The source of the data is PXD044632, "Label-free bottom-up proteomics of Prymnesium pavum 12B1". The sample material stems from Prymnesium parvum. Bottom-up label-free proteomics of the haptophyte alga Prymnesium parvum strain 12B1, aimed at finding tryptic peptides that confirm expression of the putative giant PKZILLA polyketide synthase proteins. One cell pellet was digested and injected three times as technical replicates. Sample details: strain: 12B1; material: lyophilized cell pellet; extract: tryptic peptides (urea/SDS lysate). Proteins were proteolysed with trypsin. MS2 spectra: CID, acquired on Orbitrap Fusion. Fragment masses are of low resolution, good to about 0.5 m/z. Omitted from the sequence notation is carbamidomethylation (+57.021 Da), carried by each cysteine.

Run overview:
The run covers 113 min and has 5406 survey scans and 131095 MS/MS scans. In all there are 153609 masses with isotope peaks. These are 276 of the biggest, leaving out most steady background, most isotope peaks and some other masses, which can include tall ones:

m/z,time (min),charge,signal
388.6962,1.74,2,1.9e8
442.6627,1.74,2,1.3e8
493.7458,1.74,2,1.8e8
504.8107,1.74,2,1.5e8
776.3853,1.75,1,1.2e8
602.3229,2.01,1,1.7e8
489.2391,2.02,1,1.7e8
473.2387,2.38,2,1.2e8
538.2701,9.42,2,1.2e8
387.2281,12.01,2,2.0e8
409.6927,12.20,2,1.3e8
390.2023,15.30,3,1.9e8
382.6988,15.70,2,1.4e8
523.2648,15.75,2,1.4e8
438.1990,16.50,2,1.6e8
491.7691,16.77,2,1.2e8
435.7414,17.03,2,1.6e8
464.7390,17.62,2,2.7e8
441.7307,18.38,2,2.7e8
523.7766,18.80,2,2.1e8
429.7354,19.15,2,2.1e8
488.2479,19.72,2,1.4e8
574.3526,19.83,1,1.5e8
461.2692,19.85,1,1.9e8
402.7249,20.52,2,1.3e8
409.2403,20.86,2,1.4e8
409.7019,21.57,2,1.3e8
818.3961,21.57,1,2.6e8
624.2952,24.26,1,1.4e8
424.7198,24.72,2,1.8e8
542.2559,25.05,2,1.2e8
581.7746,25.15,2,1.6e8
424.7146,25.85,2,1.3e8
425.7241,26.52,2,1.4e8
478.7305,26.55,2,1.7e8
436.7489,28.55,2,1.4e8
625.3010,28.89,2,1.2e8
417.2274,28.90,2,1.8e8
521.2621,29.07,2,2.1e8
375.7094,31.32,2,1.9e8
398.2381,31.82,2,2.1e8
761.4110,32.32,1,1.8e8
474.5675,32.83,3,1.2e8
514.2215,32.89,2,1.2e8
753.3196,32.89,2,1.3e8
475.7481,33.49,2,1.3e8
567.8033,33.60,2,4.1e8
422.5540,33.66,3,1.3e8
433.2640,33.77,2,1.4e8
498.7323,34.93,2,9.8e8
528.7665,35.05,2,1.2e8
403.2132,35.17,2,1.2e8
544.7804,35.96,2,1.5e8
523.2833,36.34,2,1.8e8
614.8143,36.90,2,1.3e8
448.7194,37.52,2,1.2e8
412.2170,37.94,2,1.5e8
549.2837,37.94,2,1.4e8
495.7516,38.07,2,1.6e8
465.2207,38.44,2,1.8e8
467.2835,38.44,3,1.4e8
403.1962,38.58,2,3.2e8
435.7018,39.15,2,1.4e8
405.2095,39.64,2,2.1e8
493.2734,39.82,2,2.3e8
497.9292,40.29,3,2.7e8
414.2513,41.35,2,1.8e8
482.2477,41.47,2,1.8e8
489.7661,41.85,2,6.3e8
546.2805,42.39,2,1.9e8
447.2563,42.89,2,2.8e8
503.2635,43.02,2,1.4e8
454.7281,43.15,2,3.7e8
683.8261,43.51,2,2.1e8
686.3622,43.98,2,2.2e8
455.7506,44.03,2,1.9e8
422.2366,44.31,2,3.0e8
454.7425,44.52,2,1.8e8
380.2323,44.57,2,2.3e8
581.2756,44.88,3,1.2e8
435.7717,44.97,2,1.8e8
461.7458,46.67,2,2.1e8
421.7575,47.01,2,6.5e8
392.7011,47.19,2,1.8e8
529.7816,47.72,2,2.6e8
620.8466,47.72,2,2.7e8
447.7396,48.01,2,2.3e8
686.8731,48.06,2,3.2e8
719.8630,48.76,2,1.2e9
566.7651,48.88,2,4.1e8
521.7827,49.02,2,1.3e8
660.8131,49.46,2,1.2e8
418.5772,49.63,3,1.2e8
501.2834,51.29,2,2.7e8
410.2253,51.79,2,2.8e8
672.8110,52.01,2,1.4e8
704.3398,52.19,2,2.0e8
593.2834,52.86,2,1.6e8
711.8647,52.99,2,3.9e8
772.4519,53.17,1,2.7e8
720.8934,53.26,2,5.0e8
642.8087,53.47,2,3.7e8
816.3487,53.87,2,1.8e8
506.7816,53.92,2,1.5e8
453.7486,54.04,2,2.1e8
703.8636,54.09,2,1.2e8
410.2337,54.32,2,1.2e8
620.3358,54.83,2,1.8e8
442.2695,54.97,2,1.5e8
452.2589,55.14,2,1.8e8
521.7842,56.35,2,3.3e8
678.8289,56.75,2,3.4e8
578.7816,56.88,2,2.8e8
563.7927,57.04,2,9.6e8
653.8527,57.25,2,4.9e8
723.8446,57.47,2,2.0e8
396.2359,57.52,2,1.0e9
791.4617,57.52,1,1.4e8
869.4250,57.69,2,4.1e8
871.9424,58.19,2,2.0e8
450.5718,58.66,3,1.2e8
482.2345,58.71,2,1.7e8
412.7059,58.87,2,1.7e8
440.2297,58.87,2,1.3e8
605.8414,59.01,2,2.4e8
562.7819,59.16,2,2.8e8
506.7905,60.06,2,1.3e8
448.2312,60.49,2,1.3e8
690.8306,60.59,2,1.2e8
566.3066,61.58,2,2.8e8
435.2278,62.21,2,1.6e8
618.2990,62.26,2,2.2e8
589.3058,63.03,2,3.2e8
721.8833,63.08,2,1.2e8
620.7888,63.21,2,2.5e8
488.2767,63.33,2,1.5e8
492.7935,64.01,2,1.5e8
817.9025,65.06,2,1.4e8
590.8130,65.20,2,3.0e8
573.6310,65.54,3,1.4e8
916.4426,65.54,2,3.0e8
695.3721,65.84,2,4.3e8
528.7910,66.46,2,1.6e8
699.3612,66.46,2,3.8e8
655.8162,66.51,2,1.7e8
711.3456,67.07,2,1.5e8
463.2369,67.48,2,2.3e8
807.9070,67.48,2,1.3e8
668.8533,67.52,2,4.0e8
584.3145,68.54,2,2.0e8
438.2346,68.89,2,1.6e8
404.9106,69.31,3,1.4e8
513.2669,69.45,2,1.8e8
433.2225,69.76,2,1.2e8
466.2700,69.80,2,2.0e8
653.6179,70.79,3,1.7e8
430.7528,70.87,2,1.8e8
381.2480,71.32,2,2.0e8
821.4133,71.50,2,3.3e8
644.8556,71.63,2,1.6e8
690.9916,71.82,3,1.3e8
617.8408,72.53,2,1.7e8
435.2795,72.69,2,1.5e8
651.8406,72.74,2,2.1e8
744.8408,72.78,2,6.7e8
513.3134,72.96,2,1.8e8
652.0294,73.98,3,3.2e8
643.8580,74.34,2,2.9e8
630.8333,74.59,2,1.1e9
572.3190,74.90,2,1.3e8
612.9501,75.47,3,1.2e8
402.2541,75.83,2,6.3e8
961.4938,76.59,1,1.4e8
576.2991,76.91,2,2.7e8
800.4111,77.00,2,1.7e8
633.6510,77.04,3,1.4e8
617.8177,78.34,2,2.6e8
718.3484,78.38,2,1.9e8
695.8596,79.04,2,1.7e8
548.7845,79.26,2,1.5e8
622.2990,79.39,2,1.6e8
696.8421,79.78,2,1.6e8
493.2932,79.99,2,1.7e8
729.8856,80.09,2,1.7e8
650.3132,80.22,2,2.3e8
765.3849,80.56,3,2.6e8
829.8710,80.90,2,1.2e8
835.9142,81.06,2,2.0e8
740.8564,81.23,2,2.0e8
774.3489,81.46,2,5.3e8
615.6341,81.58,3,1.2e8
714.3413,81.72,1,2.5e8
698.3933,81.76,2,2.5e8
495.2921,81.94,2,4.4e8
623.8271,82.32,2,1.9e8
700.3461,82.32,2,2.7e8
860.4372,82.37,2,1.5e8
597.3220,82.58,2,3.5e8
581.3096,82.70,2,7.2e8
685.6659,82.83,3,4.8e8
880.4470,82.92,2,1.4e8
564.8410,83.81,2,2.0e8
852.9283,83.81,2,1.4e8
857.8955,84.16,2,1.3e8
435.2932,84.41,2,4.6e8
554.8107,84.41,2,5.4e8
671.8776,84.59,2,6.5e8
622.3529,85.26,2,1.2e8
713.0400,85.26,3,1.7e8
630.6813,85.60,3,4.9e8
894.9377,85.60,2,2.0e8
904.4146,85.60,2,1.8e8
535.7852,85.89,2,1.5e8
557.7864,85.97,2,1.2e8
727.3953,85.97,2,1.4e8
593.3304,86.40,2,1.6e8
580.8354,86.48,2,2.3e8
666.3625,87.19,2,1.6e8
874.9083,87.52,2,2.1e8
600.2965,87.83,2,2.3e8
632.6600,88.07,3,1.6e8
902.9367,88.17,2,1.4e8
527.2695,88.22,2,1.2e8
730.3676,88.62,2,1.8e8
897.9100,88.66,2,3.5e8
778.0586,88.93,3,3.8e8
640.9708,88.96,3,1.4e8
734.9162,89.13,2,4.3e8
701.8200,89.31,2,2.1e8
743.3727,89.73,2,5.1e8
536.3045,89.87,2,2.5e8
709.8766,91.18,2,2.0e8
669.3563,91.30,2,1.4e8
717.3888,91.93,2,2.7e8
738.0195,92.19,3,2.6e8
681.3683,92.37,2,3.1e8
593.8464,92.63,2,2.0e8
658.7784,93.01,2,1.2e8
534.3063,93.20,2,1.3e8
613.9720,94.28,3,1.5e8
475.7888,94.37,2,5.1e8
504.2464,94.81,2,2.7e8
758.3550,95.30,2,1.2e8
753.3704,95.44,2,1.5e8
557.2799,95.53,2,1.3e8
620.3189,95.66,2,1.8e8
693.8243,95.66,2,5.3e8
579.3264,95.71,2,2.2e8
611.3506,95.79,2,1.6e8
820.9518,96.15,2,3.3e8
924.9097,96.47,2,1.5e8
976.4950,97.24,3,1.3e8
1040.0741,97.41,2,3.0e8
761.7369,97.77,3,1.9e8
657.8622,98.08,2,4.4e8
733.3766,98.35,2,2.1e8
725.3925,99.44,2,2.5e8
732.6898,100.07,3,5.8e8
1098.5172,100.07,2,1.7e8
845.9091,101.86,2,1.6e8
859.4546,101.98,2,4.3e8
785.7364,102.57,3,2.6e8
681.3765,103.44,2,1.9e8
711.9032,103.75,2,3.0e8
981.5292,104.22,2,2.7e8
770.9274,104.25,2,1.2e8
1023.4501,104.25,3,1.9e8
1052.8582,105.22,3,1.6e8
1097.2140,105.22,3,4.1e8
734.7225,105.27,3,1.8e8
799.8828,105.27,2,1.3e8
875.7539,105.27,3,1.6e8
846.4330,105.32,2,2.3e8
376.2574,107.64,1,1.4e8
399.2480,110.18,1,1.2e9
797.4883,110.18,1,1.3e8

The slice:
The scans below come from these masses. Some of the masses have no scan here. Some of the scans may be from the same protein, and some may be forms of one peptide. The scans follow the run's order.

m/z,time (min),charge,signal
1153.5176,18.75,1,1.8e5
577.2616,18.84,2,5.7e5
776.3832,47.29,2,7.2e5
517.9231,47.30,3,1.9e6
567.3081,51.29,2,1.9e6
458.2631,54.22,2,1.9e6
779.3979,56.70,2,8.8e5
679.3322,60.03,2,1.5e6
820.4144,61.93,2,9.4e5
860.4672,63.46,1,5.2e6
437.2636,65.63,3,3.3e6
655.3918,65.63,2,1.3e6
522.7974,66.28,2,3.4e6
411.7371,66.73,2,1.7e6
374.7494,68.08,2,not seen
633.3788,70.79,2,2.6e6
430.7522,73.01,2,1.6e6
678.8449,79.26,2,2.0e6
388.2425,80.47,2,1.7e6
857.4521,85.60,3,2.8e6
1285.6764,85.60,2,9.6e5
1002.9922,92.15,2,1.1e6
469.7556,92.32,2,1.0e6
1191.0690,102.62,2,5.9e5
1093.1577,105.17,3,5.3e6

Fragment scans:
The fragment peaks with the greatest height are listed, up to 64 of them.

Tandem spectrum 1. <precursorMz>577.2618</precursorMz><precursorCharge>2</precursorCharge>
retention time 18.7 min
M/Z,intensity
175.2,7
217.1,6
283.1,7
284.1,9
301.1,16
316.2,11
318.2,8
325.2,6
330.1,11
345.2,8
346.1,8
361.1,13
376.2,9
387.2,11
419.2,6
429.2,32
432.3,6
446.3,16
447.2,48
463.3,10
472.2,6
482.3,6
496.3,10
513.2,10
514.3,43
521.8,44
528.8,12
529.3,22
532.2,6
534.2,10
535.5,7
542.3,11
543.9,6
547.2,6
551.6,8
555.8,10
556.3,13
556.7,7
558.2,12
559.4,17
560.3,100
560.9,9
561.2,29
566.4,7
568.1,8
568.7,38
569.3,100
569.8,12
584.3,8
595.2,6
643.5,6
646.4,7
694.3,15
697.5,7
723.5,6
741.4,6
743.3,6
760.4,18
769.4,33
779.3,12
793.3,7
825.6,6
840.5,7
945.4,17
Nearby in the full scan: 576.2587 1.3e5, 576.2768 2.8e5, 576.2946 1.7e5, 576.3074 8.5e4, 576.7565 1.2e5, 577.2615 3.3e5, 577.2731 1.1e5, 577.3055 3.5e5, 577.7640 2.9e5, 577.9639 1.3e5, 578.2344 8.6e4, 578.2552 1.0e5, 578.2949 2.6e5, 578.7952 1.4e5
Annotation: 175.2 -> y1 +R, 361.1 -> y3 +DA, 760.4 -> y7, 521.8 -> y10(2+) +NPA, 793.3 -> b8, 472.2 -> y4-18, 743.3 -> y7-17, 376.2 -> b4-18, 646.4 -> b7-18, 568.1 -> prec-18(2+)
Possible peptides:
1) [-17.0265]-QNPAQAAEDAR - fairly high
Protein: Non-specific serine/threonine protein kinase (AB1Y20_000775, A0AB34K5W0)

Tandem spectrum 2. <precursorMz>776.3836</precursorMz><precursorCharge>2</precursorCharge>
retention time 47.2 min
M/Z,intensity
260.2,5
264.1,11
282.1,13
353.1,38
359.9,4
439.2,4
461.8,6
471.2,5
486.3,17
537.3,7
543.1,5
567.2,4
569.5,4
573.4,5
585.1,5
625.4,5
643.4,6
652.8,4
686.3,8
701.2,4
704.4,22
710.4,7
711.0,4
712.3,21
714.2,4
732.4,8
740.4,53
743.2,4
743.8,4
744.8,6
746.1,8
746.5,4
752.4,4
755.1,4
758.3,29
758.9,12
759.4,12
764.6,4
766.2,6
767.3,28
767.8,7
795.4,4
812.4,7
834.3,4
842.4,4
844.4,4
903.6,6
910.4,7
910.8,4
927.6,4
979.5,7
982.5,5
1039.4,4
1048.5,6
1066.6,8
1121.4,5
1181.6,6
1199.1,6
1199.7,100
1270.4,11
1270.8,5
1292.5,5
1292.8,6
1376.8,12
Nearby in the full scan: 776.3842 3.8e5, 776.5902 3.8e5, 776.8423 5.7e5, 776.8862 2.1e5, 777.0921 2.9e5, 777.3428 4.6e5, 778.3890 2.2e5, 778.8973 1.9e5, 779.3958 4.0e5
Annotation: 260.2 -> y2 +LK, 486.3 -> y4 +PE, 573.4 -> y5 +S, 686.3 -> y6 +L, 1199.7 -> y11, 1270.4 -> y12 +A, 704.4 -> y13(2+) +H, 282.1 -> b3 +SGH, 353.1 -> b4 +A, 979.5 -> b10, 1066.6 -> b11 +S, 1292.5 -> b13 +PE, 1181.6 -> y11-18, 264.1 -> b3-18, 1048.5 -> b11-18, 767.3 -> prec-18(2+)
Possible peptides:
1) SGHAPATDELSPELK - high
Protein: PDZ domain-containing protein (AB1Y20_005704, A0AB34J0D3)

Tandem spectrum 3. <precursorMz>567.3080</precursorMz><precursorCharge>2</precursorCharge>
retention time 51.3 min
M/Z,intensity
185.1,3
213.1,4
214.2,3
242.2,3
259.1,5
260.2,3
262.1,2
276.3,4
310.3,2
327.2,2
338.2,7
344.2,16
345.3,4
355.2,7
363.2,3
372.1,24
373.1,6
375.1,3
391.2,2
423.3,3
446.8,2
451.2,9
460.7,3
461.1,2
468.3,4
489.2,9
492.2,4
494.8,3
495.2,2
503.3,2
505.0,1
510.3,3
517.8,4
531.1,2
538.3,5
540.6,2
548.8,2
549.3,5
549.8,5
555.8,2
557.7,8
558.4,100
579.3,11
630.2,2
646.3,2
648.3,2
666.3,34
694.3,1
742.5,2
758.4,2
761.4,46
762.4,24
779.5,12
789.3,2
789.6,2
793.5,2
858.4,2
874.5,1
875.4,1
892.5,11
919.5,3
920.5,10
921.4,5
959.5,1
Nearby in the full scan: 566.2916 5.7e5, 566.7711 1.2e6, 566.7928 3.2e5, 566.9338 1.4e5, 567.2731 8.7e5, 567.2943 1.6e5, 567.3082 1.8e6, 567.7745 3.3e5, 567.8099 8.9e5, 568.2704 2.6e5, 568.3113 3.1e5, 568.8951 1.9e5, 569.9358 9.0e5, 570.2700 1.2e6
Annotation: 363.2 -> y3 +TSR, 492.2 -> y4 +E, 579.3 -> y5 +S, 666.3 -> y6 +S, 779.5 -> y7 +L, 892.5 -> y8 +L, 242.2 -> b2 +QL, 355.2 -> b3 +L, 468.3 -> b4 +L, 959.5 -> b9, 761.4 -> y7-18, 338.2 -> b3-17, 451.2 -> b4-17, 538.3 -> b5-17, 327.2 -> a3, 558.4 -> prec-18(2+)
Possible peptides:
1) QLLLSSETSR - high
Protein: Non-specific serine/threonine protein kinase (AB1Y20_000775, A0AB34K5W0)

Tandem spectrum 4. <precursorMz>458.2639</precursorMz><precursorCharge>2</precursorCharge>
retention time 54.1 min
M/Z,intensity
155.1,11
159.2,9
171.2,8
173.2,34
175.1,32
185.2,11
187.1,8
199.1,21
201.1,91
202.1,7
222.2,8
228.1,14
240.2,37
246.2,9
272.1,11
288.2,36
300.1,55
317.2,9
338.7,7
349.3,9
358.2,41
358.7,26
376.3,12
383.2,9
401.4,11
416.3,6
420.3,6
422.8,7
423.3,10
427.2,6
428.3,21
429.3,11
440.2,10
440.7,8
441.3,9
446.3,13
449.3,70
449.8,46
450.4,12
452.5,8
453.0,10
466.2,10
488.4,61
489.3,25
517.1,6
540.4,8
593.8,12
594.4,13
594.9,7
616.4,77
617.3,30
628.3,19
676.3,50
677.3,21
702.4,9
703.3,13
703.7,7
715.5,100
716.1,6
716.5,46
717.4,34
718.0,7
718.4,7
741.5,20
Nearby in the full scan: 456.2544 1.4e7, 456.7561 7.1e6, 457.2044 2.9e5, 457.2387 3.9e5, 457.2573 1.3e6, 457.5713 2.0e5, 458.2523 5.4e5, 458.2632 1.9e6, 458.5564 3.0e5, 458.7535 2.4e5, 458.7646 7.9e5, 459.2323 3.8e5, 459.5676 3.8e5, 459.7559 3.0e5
Annotation: 175.1 -> y1 +R, 288.2 -> y2 +L, 401.4 -> y3 +L, 488.4 -> y4 +S, 616.4 -> y5 +Q, 715.5 -> y6 +V, 358.2 -> y6(2+), 422.8 -> y7(2+) +E, 201.1 -> b2 +AE, 300.1 -> b3 +V, 428.3 -> b4 +Q, 628.3 -> b6 +SL, 741.5 -> b7 +L, 173.2 -> a2, 272.1 -> a3, 449.3 -> prec-18(2+), 489.3 -> y4+i, 617.3 -> y5+i
Possible peptides:
1) AEVQSLLR - high
Protein: PDZ domain-containing protein (AB1Y20_005704, A0AB34J0D3)

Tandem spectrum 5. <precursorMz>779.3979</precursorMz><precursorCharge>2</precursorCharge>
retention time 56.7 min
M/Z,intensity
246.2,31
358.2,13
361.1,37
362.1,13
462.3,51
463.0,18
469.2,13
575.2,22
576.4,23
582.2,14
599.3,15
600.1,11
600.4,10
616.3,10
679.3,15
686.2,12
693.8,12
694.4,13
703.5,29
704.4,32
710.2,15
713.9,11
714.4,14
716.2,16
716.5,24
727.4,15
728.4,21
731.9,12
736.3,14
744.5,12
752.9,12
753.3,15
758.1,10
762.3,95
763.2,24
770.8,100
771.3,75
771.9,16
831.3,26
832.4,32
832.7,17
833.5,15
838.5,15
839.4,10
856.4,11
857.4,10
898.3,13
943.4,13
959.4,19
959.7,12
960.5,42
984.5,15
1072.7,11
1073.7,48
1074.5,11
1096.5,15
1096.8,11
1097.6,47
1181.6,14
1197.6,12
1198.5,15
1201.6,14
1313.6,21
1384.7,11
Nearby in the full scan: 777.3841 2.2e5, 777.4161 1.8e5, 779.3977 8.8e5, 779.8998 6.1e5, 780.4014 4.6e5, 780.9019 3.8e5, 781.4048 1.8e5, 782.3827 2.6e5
Annotation: 246.2 -> y2 +AR, 361.1 -> y3 +D, 462.3 -> y4 +T, 575.2 -> y5 +L, 703.5 -> y6 +Q, 831.3 -> y7 +Q, 959.4 -> y8 +Q, 358.2 -> b4, 599.3 -> b6 +QL, 727.4 -> b7 +Q, 1096.5 -> b10 +QQL, 1197.6 -> b11 +T, 469.2 -> b5-17, 582.2 -> b6-17, 710.2 -> b7-17, 770.8 -> prec-18(2+), 771.3 -> prec-17(2+), 362.1 -> y3+i
Possible peptides:
1) ATGQQLQQQLTDAR - high
Protein: MICOS complex subunit (AB1Y20_002004, A0AB34J9C3)

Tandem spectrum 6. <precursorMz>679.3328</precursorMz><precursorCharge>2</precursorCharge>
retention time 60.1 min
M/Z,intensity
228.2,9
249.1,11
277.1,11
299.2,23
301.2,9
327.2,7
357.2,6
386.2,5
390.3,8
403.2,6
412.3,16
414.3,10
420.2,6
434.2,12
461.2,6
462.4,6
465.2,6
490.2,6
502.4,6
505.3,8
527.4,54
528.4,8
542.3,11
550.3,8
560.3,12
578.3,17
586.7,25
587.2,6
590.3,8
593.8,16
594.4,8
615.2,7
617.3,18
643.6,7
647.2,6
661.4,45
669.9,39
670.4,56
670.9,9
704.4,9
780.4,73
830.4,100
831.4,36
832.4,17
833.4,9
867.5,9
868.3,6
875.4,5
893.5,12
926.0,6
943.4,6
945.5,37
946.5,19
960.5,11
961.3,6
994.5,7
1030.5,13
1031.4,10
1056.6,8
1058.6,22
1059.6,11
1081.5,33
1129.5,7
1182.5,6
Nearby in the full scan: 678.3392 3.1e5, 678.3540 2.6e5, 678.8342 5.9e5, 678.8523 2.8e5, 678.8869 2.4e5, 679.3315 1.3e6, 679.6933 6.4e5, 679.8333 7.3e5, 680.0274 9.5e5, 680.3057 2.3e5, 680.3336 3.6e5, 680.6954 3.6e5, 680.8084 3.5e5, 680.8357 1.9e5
Annotation: 403.2 -> y3 +QQK, 502.4 -> y4 +V, 617.3 -> y5 +D, 780.4 -> y6 +Y, 893.5 -> y7 +I, 994.5 -> y8 +T, 1081.5 -> y9 +S, 277.1 -> b2 +FE, 465.2 -> b4 +ST, 578.3 -> b5 +I, 386.2 -> y3-17, 875.4 -> y7-18, 560.3 -> b5-18, 249.1 -> a2, 550.3 -> a5, 670.4 -> prec-18(2+)
Possible peptides:
1) FESTIYDVQQK - high
Protein: Growth arrest-specific protein 8 domain-containing protein (AB1Y20_016552, A0AB34ICU0)

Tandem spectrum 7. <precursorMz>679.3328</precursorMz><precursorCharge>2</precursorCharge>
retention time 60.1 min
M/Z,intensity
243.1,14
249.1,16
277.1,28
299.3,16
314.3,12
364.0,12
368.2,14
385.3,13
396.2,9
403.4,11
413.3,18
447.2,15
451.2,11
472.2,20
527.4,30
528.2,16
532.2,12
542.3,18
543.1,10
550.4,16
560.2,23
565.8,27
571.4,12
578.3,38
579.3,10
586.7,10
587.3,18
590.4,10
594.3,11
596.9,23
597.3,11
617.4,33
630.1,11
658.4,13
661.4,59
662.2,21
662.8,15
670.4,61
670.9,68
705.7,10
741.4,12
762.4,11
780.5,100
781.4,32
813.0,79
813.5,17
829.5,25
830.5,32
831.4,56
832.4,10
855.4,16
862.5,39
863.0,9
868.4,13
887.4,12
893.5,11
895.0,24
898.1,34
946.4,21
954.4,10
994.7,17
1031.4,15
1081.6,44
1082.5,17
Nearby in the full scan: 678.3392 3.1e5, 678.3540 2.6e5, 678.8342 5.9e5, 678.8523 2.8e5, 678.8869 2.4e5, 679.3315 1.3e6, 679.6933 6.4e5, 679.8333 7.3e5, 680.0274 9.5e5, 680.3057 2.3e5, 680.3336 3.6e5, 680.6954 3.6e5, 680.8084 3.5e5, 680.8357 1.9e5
The same precursor as scan 6 and at about the same time. Shared peaks include that scan's b2, b5, y3, y5, y6, y7, y8 and y9.
Annotation: 403.4 -> y3 +QQK, 617.4 -> y5 +DV, 780.5 -> y6 +Y, 893.5 -> y7 +I, 994.7 -> y8 +T, 1081.6 -> y9 +S, 277.1 -> b2 +FE, 578.3 -> b5 +STI, 741.4 -> b6 +Y, 385.3 -> y3-18, 762.4 -> y6-18, 249.1 -> a2, 447.2 -> b4-18 or y7(2+), 670.4 -> prec-18(2+), 579.3 -> b5+i, 781.4 -> y6+i, 1082.5 -> y9+i
Possible peptides:
1) FESTIYDVQQK - high
Protein: Growth arrest-specific protein 8 domain-containing protein (AB1Y20_016552, A0AB34ICU0)

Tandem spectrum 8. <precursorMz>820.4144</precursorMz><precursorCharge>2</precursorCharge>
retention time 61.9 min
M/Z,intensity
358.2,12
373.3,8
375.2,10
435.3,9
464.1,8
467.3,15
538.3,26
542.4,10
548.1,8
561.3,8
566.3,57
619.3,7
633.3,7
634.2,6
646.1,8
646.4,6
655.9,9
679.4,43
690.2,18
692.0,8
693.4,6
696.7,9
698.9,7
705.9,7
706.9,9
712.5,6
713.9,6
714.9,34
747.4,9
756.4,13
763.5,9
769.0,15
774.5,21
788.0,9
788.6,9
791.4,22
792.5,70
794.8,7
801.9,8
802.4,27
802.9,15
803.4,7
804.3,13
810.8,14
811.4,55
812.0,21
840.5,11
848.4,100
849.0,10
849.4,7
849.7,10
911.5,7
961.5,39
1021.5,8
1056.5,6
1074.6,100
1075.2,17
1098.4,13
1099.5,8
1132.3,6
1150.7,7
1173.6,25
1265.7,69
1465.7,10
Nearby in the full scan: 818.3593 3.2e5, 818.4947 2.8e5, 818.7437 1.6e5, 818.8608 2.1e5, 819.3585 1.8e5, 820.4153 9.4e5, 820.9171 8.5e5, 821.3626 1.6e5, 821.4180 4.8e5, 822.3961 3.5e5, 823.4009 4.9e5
Annotation: 619.3 -> y5, 690.2 -> y6 +A, 791.4 -> y7 +T, 848.4 -> y8 +G, 961.5 -> y9 +L, 1074.6 -> y10 +L, 1173.6 -> y11 +V, 655.9 -> y12(2+) +H, 467.3 -> b4, 566.3 -> b5 +V, 679.4 -> b6 +L, 792.5 -> b7 +L, 1021.5 -> b10 +GTA, 1150.7 -> b11 +E, 1465.7 -> b14 +EAD, 1056.5 -> y10-18, 548.1 -> b5-18, 774.5 -> b7-18, 538.3 -> a5, 811.4 -> prec-18(2+)
Possible peptides:
1) LTDHVLLGTAEEADR - high
Protein: PDZ domain-containing protein (AB1Y20_005704, A0AB34J0D3)

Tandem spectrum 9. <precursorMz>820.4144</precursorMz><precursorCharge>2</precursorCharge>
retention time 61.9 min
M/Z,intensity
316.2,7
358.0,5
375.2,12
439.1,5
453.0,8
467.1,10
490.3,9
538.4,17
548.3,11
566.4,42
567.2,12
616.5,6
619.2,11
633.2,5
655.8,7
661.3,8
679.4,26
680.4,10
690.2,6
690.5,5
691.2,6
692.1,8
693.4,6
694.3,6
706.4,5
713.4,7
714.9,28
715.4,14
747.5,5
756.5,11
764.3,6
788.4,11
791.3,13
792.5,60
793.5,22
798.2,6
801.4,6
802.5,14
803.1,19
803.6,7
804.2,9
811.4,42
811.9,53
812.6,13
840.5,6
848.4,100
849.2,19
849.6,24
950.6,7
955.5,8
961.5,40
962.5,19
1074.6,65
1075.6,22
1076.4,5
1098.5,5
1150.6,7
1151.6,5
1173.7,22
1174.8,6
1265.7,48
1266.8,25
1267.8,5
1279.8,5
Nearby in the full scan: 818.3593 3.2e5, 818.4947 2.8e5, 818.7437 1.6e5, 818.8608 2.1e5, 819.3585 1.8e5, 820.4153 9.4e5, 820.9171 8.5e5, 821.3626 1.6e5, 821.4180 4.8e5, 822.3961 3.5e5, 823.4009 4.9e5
The same precursor as scan 8 and at about the same time. The peaks in common include scan 8's y5, y6, y7, y8, y9, y10, y11 and y12(2+).
Annotation: 490.3 -> y4, 619.2 -> y5 +E, 690.2 -> y6 +A, 791.3 -> y7 +T, 848.4 -> y8 +G, 961.5 -> y9 +L, 1074.6 -> y10 +L, 1173.7 -> y11 +V, 655.8 -> y12(2+) +H, 713.4 -> y13(2+) +D, 467.1 -> b4, 566.4 -> b5 +V, 679.4 -> b6 +L, 792.5 -> b7 +L, 849.6 -> b8 +G, 950.6 -> b9 +T, 1150.6 -> b11 +AE, 1279.8 -> b12 +E, 548.3 -> b5-18, 661.3 -> b6-18, 538.4 -> a5, 811.4 -> prec-18(2+), 567.2 -> b5+i, 680.4 -> b6+i, 793.5 -> b7+i, 962.5 -> y9+i, 1075.6 -> y10+i, 1151.6 -> b11+i, 1174.8 -> y11+i
Possible peptides:
1) LTDHVLLGTAEEADR - high
Protein: PDZ domain-containing protein (AB1Y20_005704, A0AB34J0D3)

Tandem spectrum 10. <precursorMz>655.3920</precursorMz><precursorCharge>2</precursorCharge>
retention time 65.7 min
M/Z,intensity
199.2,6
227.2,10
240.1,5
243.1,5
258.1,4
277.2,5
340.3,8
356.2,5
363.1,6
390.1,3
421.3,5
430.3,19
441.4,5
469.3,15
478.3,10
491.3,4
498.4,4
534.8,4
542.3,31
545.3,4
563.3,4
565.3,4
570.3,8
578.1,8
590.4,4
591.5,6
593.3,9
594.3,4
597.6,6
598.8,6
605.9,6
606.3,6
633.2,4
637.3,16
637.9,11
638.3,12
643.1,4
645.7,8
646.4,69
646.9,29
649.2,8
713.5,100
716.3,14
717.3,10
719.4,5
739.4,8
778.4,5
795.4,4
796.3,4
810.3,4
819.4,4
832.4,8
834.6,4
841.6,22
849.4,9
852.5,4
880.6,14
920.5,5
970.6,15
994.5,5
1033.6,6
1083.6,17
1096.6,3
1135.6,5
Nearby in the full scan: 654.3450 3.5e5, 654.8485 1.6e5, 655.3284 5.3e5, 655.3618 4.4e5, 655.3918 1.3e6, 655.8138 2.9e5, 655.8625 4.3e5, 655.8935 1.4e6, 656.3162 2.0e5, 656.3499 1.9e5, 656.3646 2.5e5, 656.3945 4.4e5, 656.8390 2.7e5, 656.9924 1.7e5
Annotation: 430.3 -> y4, 545.3 -> y5 +D, 713.5 -> y7 +PA, 841.6 -> y8 +K, 421.3 -> y8(2+), 970.6 -> y9 +E, 1083.6 -> y10 +L, 542.3 -> y10(2+), 227.2 -> b2 +LL, 340.3 -> b3 +L, 469.3 -> b4 +E, 597.6 -> b5 +K, 880.6 -> b8 +PAD, 1135.6 -> b11 +ALA, 199.2 -> a2, 441.4 -> a4, 852.5 -> a8, 646.4 -> prec-18(2+)
Possible peptides:
1) LLLEKPADALAR - high
Protein: Uncharacterized protein (AB1Y20_012889, A0AB34IJP6)

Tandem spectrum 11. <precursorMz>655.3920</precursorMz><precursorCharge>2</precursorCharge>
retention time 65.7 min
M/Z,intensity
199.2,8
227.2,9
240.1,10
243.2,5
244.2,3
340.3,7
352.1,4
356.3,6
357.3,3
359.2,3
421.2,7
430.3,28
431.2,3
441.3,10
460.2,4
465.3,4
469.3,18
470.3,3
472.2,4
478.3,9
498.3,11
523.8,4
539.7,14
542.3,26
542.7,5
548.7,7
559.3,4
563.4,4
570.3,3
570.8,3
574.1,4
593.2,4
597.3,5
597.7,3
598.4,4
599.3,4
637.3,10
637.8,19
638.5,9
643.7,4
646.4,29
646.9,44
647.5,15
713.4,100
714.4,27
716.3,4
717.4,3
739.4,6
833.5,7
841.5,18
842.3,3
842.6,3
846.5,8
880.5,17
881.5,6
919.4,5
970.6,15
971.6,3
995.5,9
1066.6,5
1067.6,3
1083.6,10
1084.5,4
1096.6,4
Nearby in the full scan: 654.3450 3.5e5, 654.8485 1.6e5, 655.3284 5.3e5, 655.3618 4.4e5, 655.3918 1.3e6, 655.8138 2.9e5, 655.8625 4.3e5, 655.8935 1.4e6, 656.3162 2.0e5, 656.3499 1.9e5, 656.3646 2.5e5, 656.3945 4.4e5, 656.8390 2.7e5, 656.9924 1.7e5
The same precursor as scan 10 and at about the same time. Shared peaks include scan 10's b8, y4, y7, y8, y8(2+), y9, y10 and y10(2+).
Annotation: 359.2 -> y3 +LAR, 430.3 -> y4 +A, 713.4 -> y7 +PAD, 841.5 -> y8 +K, 421.2 -> y8(2+), 970.6 -> y9 +E, 1083.6 -> y10 +L, 542.3 -> y10(2+), 227.2 -> b2 +LL, 340.3 -> b3 +L, 469.3 -> b4 +E, 597.3 -> b5 +K, 880.5 -> b8 +PAD, 599.3 -> y6-17, 1066.6 -> y10-17, 199.2 -> a2, 441.3 -> a4, 646.4 -> prec-18(2+), 431.2 -> y4+i, 470.3 -> b4+i, 714.4 -> y7+i, 881.5 -> b8+i, 971.6 -> y9+i, 1067.6 -> y10-17+i, 1084.5 -> y10+i
Possible peptides:
1) LLLEKPADALAR - high
Protein: Uncharacterized protein (AB1Y20_012889, A0AB34IJP6)

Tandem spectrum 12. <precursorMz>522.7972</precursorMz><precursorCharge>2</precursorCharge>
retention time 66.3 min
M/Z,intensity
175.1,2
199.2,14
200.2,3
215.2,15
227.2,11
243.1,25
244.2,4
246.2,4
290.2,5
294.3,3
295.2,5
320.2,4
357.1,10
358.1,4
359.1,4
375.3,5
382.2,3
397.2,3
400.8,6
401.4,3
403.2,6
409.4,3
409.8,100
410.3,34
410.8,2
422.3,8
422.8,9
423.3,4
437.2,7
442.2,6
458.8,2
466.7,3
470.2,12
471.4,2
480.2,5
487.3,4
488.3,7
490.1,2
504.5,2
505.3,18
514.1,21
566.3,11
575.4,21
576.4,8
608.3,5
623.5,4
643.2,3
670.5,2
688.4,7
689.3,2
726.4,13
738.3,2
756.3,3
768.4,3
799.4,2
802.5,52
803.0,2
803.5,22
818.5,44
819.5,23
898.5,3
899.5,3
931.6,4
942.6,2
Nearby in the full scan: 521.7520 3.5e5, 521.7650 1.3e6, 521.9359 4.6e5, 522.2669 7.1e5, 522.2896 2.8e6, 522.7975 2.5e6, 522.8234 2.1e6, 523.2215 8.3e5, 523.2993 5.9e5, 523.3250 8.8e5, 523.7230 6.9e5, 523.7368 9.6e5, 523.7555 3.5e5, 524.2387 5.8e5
Annotation: 246.2 -> y2 +VK, 375.3 -> y3 +E, 488.3 -> y4 +L, 575.4 -> y5 +S, 688.4 -> y6 +I, 802.5 -> y7 +N, 931.6 -> y8 +E, 243.1 -> b2 +LE, 357.1 -> b3 +N, 470.2 -> b4 +I, 799.4 -> b7 +SLE, 898.5 -> b8 +V, 215.2 -> a2, 442.2 -> a4, 514.1 -> prec-18(2+), 471.4 -> b4+i, 576.4 -> y5+i, 689.3 -> y6+i
Possible peptides:
1) LENISLEVK - high
Protein: Uncharacterized protein (AB1Y20_012889, A0AB34IJP6)

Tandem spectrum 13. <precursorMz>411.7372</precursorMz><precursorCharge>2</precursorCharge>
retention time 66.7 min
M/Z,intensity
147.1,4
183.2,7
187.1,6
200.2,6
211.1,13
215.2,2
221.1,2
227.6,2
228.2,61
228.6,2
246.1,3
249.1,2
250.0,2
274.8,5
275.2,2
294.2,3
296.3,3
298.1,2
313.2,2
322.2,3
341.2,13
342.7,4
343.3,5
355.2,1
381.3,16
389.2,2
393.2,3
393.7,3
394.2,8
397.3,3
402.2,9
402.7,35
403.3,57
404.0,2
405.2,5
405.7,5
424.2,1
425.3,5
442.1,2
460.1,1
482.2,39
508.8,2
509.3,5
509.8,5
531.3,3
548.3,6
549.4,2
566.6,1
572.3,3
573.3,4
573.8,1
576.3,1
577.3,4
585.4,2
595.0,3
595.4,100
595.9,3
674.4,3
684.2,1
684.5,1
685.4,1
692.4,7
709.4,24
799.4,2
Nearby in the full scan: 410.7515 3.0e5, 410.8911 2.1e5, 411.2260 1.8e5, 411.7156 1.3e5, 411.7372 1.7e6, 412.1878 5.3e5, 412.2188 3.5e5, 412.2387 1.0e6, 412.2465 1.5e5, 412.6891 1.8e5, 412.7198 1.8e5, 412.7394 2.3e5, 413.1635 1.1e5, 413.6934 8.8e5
Annotation: 147.1 -> y1 +K, 294.2 -> y2 +F, 381.3 -> y3 +S, 482.2 -> y4 +T, 595.4 -> y5 +L, 709.4 -> y6 +N, 228.2 -> b2 +LN, 341.2 -> b3 +L, 577.3 -> y5-18, 692.4 -> y6-17, 211.1 -> b2-17, 425.3 -> b4-17, 200.2 -> a2, 402.7 -> prec-18(2+)
Possible peptides:
1) LNLTSFK - high
Protein: PDZ domain-containing protein (AB1Y20_005704, A0AB34J0D3)

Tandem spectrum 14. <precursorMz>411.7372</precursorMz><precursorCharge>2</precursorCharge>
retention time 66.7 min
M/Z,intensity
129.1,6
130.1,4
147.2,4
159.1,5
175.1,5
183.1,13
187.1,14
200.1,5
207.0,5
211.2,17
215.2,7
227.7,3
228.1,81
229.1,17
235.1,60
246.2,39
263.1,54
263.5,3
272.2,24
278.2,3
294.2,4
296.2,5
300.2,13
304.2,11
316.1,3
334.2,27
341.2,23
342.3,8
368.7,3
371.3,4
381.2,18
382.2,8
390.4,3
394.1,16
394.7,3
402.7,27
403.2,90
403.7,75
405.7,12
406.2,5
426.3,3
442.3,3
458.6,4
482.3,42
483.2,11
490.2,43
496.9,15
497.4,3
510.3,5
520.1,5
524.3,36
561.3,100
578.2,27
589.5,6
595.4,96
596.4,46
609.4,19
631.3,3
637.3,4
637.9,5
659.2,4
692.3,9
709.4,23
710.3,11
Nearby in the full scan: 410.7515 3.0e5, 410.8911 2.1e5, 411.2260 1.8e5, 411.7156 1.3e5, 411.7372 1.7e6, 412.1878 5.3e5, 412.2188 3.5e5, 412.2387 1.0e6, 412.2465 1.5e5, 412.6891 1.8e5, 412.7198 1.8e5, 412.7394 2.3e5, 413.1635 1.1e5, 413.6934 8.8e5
Same precursor as scan 13 and at about the same time. Recurring here: scan 13's b2, b3, y1, y2, y3, y4, y5 and y6.
Annotation: 147.2 -> y1 +K, 294.2 -> y2 +F, 381.2 -> y3 +S, 482.3 -> y4 +T, 595.4 -> y5 +L, 709.4 -> y6 +N, 228.1 -> b2 +LN, 341.2 -> b3 +L, 442.3 -> b4 +T, 129.1 -> y1-18, 692.3 -> y6-17, 211.2 -> b2-17, 200.1 -> a2, 403.2 -> prec-18(2+), 483.2 -> y4+i, 596.4 -> y5+i, 710.3 -> y6+i
Possible peptides:
1) LNLTSFK - high
Protein: PDZ domain-containing protein (AB1Y20_005704, A0AB34J0D3)

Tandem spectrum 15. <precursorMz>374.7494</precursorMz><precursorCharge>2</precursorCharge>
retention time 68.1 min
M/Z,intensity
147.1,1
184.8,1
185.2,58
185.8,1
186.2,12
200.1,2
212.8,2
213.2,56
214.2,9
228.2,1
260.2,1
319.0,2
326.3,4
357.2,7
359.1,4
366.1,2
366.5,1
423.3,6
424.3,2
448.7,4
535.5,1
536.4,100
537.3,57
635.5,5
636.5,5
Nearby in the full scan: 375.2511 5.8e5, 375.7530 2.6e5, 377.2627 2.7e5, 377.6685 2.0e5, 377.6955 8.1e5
Annotation: 423.3 -> y4, 536.4 -> y5 +L, 635.5 -> y6 +V, 326.3 -> b3 +LVL, 185.2 -> a2, 213.2 -> y2 or b2, 424.3 -> y4+i
Possible peptides:
1) LVLLPPP - low
2) LVILPPP - low
Protein: Non-specific serine/threonine protein kinase (AB1Y20_000775, A0AB34K5W0)

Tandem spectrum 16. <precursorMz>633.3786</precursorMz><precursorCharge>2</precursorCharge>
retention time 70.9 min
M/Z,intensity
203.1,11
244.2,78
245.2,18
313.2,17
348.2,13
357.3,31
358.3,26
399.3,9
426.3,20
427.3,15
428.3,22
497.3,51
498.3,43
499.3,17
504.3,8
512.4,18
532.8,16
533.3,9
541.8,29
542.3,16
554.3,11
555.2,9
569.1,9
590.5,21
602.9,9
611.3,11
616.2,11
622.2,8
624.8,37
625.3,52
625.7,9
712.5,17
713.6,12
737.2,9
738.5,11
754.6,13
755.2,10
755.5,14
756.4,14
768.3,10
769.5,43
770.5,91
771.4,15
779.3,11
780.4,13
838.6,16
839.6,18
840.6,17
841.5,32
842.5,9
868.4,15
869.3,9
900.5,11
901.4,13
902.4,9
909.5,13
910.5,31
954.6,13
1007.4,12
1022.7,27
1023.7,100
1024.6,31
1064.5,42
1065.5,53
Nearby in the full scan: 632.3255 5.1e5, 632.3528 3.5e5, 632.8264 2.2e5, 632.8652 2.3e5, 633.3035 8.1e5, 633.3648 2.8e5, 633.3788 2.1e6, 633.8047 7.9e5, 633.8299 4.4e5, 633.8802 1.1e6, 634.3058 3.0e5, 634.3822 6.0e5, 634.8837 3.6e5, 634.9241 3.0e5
Annotation: 244.2 -> y2 +PK, 357.3 -> y3 +L, 428.3 -> y4 +A, 499.3 -> y5 +A, 712.5 -> y8 +GGV, 769.5 -> y9 +G, 313.2 -> b3 +LAQ, 426.3 -> b4 +L, 497.3 -> b5 +A, 554.3 -> b6 +G, 838.6 -> b10, 909.5 -> b11 +A, 1022.7 -> b12 +L, 624.8 -> prec-18(2+)
Possible peptides:
1) LAQLAGGGVAALPK - high
Protein: Glutamate--cysteine ligase (AB1Y20_010769, A0AB34IRX7)

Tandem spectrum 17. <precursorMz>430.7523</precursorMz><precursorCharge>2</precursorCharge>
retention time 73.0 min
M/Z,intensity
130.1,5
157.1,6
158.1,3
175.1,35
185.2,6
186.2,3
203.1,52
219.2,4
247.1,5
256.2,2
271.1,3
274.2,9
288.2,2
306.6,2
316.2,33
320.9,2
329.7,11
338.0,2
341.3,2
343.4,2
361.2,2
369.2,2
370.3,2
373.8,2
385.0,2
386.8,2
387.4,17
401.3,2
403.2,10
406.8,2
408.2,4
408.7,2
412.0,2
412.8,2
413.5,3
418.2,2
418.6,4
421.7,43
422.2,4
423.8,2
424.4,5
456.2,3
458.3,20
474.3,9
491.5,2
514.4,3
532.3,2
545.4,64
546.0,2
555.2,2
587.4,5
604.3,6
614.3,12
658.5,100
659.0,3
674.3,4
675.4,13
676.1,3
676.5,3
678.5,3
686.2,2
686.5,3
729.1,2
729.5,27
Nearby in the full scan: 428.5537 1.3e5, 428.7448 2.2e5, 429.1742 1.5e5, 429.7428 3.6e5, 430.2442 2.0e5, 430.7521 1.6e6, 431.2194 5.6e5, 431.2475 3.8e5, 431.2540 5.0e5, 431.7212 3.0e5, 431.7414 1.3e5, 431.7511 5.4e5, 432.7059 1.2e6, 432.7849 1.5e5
Annotation: 274.2 -> y2 +VR, 387.4 -> y3 +L, 458.3 -> y4 +A, 545.4 -> y5 +S, 658.5 -> y6 +L, 329.7 -> y6(2+), 729.5 -> y7 +A, 203.1 -> b2 +MA, 316.2 -> b3 +L, 403.2 -> b4 +S, 474.3 -> b5 +A, 587.4 -> b6 +L, 686.5 -> b7 +V, 256.2 -> y2-18, 185.2 -> b2-18, 456.2 -> b5-18, 288.2 -> a3, 175.1 -> y1 or a2, 421.7 -> prec-18(2+)
Possible peptides:
1) MALSALVR - high
Protein: Non-specific serine/threonine protein kinase (AB1Y20_000775, A0AB34K5W0)

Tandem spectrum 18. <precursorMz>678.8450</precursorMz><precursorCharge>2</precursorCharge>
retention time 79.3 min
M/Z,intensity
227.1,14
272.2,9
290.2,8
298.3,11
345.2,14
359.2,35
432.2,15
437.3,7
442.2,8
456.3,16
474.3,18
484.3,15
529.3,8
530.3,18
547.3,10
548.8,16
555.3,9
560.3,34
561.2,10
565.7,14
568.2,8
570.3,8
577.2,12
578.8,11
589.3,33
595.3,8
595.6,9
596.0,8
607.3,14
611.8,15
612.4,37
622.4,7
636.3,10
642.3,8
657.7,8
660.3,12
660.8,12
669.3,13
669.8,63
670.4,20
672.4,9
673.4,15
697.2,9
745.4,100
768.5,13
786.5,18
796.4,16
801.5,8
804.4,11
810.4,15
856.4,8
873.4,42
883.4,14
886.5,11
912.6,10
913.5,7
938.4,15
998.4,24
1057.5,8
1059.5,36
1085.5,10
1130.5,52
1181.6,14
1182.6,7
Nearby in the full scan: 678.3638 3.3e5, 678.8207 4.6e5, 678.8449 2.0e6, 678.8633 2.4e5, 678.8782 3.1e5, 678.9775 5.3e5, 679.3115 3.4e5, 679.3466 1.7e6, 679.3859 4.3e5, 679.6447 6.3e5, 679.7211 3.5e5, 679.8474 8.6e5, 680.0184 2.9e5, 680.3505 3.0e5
Annotation: 359.2 -> y3 +PSR, 474.3 -> y4 +D, 589.3 -> y5 +D, 745.4 -> y7 +GV, 873.4 -> y8 +Q, 437.3 -> y8(2+), 1059.5 -> y9 +W, 530.3 -> y9(2+), 1130.5 -> y10 +A, 565.7 -> y10(2+), 622.4 -> y11(2+) +L, 227.1 -> b2 +LL, 298.3 -> b3 +A, 484.3 -> b4 +W, 612.4 -> b5 +Q, 768.5 -> b7 +GV, 883.4 -> b8 +D, 998.4 -> b9 +D, 1182.6 -> b11 +PS, 856.4 -> y8-17, 595.3 -> b5-17, 456.3 -> a4 or y4-18, 669.8 -> prec-18(2+)
Possible peptides:
1) LLAWQGVDDPSR - high
Protein: Non-specific serine/threonine protein kinase (AB1Y20_000775, A0AB34K5W0)

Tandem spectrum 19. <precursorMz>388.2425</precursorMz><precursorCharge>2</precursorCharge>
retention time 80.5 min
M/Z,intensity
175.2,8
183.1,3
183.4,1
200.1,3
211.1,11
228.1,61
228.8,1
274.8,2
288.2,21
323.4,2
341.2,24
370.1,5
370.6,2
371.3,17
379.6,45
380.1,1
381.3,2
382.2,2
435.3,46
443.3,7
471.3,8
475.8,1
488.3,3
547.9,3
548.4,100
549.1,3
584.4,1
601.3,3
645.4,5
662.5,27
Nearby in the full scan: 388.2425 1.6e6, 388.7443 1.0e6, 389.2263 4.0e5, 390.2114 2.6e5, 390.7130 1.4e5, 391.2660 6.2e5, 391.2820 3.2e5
Annotation: 175.2 -> y1 +R, 288.2 -> y2 +L, 548.4 -> y4 +FI, 228.1 -> b3 +GGI, 488.3 -> b5 +FI, 601.3 -> b6 +L, 211.1 -> b3-17, 471.3 -> b5-17, 200.1 -> a3, 379.6 -> prec-18(2+)
Possible peptides:
1) GGIFILR - very low
2) GGIIFLR - very low
Protein: Plastid lipid-associated protein/fibrillin conserved domain-containing protein (AB1Y20_009254, A0AB34K3P1), if the peptide is right

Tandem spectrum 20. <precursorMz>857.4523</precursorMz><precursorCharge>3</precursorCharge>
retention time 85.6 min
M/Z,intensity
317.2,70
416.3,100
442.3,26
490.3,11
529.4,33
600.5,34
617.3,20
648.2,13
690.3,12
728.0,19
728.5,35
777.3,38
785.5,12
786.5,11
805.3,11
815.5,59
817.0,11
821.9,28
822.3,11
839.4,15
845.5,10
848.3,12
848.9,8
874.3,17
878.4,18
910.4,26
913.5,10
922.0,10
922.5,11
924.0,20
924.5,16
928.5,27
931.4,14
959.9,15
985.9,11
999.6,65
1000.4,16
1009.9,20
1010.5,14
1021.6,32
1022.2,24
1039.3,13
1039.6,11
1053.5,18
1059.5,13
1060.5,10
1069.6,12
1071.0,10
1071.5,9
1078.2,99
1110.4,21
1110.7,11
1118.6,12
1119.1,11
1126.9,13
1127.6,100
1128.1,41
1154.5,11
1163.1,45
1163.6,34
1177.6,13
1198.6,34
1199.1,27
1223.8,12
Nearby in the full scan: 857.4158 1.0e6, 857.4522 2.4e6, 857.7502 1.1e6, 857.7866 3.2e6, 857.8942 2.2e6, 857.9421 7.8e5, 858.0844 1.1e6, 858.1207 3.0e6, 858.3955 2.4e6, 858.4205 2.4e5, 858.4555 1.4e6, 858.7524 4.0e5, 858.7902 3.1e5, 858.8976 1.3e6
Annotation: 317.2 -> y3 +AAR, 416.3 -> y4 +V, 529.4 -> y5 +L, 600.5 -> y6 +A, 728.5 -> y7 +Q, 815.5 -> y8 +S, 928.5 -> y9 +L, 999.6 -> y10 +A, 931.4 -> b9, 1059.5 -> b10 +K, 821.9 -> b16(2+), 878.4 -> b17(2+) +L, 922.0 -> b18(2+) +S, 1021.6 -> b20(2+) +QA, 1078.2 -> b21(2+) +L, 1128.1 -> b22(2+) +V, 1163.1 -> b23(2+) +A, 1198.6 -> b24(2+) +A, 728.0 -> b14-18(2+), 1060.5 -> b10+i
Possible peptides:
1) AFVESNPDAKPQSTVALSQALVAAR - high
Protein: PDZ domain-containing protein (AB1Y20_005704, A0AB34J0D3)

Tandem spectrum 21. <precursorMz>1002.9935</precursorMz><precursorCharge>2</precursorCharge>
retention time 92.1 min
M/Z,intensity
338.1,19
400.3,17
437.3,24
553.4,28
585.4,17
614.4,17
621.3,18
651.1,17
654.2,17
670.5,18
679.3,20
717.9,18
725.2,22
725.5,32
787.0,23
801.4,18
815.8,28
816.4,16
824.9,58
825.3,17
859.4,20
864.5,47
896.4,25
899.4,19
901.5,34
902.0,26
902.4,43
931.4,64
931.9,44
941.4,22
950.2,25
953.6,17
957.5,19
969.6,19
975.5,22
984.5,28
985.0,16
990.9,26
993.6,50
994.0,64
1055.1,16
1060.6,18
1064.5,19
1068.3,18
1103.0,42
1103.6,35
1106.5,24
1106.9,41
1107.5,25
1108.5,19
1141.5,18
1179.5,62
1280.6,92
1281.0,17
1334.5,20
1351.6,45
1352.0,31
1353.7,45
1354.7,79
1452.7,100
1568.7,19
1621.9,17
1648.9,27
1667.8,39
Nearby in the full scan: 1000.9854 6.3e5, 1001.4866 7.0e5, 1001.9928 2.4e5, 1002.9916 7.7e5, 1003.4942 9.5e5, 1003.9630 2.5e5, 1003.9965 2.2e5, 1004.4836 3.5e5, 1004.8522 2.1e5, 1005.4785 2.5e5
Annotation: 338.1 -> y2 +YR, 437.3 -> y3 +V, 621.3 -> y5 +AL, 864.5 -> y7 +NE, 1064.5 -> y9 +EA, 1179.5 -> y10 +D, 1280.6 -> y11 +T, 1351.6 -> y12 +A, 1452.7 -> y13 +T, 1648.9 -> y15 +PV, 824.9 -> y15(2+), 553.4 -> b6, 654.2 -> b7 +T, 725.5 -> b8 +A, 941.4 -> b10 +TD, 1141.5 -> b12 +EA, 1568.7 -> b16, 1667.8 -> b17 +V, 994.0 -> prec-18(2+)
Possible peptides:
1) AGIDPVTATDEANEALVYR - high
Protein: Inositol-phosphate phosphatase (AB1Y20_003032, A0AB34JC34)

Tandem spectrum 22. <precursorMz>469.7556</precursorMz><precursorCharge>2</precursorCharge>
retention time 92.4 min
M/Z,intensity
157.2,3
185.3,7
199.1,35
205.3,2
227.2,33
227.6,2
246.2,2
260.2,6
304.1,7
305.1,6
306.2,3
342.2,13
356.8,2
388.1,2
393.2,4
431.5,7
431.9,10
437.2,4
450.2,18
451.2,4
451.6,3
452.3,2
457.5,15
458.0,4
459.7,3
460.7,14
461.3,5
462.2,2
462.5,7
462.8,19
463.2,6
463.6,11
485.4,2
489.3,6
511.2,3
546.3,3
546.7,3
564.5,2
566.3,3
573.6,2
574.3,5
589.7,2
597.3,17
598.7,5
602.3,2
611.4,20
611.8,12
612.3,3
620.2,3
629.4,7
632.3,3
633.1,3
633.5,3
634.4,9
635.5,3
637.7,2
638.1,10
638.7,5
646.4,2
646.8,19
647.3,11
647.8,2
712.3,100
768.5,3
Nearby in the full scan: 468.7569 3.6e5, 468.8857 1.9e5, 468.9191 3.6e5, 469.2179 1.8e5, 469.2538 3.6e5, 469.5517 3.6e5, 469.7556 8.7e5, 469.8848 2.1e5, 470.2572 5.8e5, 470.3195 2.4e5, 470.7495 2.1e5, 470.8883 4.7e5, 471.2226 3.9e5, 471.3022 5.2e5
Annotation: 246.2 -> y2 +AR, 393.2 -> y3 +F, 450.2 -> y4 +G, 597.3 -> y5 +F, 712.3 -> y6 +D, 227.2 -> b2 +LL, 342.2 -> b3 +D, 489.3 -> b4 +F, 546.3 -> b5 +G, 199.1 -> a2, 460.7 -> prec-18(2+), 451.2 -> y4+i
Possible peptides:
1) LLDFGFAR - high
Protein: IQ motif and ubiquitin-like domain-containing protein (AB1Y20_012192, A0AB34INP4)

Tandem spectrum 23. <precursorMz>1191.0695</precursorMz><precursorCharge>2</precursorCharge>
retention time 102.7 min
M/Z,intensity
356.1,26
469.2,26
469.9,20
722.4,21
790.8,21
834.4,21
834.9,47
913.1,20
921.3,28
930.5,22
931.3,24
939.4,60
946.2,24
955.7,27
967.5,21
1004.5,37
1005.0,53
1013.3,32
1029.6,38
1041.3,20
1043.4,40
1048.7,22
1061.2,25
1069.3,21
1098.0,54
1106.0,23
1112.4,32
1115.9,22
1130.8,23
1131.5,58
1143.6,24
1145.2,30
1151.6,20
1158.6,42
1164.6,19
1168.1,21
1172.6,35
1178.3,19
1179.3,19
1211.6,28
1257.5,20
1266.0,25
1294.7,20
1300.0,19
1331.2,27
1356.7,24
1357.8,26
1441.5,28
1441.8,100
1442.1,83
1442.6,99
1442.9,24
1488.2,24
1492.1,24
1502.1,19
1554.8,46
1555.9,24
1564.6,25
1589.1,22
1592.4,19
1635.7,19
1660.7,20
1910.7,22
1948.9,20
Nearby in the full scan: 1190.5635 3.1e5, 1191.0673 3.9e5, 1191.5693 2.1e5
Annotation: 930.5 -> y8, 1043.4 -> y9 +L, 1441.8 -> y13, 1554.8 -> y14 +L, 955.7 -> y17(2+) +PEE, 1013.3 -> y18(2+) +D, 356.1 -> b3 +EPE, 939.4 -> b8, 1635.7 -> b15, 1211.6 -> y11-18, 921.3 -> b8-18, 1555.9 -> y14+i
Possible peptides:
1) EPEDPEELPDVSLANENELLK selected as M+1 - fairly high
Protein: Uncharacterized protein (AB1Y20_012889, A0AB34IJP6)

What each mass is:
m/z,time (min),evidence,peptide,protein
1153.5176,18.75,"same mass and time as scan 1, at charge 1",[-17.0265]-QNPAQAAEDAR,Non-specific serine/threonine protein kinase (A0AB34K5W0)
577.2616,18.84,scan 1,[-17.0265]-QNPAQAAEDAR,Non-specific serine/threonine protein kinase (A0AB34K5W0)
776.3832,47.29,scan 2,SGHAPATDELSPELK,PDZ domain-containing protein (A0AB34J0D3)
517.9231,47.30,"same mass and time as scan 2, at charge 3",SGHAPATDELSPELK,PDZ domain-containing protein (A0AB34J0D3)
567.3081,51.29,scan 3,QLLLSSETSR,Non-specific serine/threonine protein kinase (A0AB34K5W0)
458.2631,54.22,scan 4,AEVQSLLR,PDZ domain-containing protein (A0AB34J0D3)
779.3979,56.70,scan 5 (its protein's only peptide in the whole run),ATGQQLQQQLTDAR,MICOS complex subunit (A0AB34J9C3) (rests on one peptide)
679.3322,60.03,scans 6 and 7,FESTIYDVQQK,Growth arrest-specific protein 8 domain-containing protein (A0AB34ICU0)
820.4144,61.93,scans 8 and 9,LTDHVLLGTAEEADR,PDZ domain-containing protein (A0AB34J0D3)
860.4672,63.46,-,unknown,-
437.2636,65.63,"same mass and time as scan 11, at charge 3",LLLEKPADALAR,Uncharacterized protein (A0AB34IJP6)
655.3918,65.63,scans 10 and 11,LLLEKPADALAR,Uncharacterized protein (A0AB34IJP6)
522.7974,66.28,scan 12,LENISLEVK,Uncharacterized protein (A0AB34IJP6)
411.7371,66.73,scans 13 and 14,LNLTSFK,PDZ domain-containing protein (A0AB34J0D3)
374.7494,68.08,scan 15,LVLLPPP (I or L uncertain),Non-specific serine/threonine protein kinase (A0AB34K5W0)
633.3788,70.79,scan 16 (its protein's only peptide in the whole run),LAQLAGGGVAALPK,Glutamate--cysteine ligase (A0AB34IRX7) (rests on one peptide)
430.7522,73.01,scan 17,MALSALVR,Non-specific serine/threonine protein kinase (A0AB34K5W0)
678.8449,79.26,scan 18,LLAWQGVDDPSR,Non-specific serine/threonine protein kinase (A0AB34K5W0)
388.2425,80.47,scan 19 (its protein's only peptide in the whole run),GGIFILR (only a guess),"Plastid lipid-associated protein/fibrillin conserved domain-containing protein (A0AB34K3P1), if the peptide is right (rests on one peptide)"
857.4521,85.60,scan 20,AFVESNPDAKPQSTVALSQALVAAR,PDZ domain-containing protein (A0AB34J0D3)
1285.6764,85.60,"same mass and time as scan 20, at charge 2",AFVESNPDAKPQSTVALSQALVAAR,PDZ domain-containing protein (A0AB34J0D3)
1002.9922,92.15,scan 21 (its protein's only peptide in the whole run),AGIDPVTATDEANEALVYR,Inositol-phosphate phosphatase (A0AB34JC34) (rests on one peptide)
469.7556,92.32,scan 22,LLDFGFAR,IQ motif and ubiquitin-like domain-containing protein (A0AB34INP4)
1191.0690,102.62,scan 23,EPEDPEELPDVSLANENELLK selected as M+1,Uncharacterized protein (A0AB34IJP6)
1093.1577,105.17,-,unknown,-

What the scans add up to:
- Scans 1, 3, 15, 17 and 18: 5 peptides of Non-specific serine/threonine protein kinase (AB1Y20_000775, A0AB34K5W0). These scans cover residues 25-35, 89-98, 1089-1100, 1213-1219 and 1355-1362 of its 1945 residues.
- Scans 2, 4, 8, 9, 13, 14 and 20: 5 peptides of PDZ domain-containing protein (AB1Y20_005704, A0AB34J0D3). These scans cover residues 176-190, 283-290, 340-354, 531-555 and 635-641 of its 642 residues.
- Scans 10, 11, 12 and 23: 3 peptides of Uncharacterized protein (AB1Y20_012889, A0AB34IJP6). These scans cover residues 29-49 and 411-431 of its 449 residues.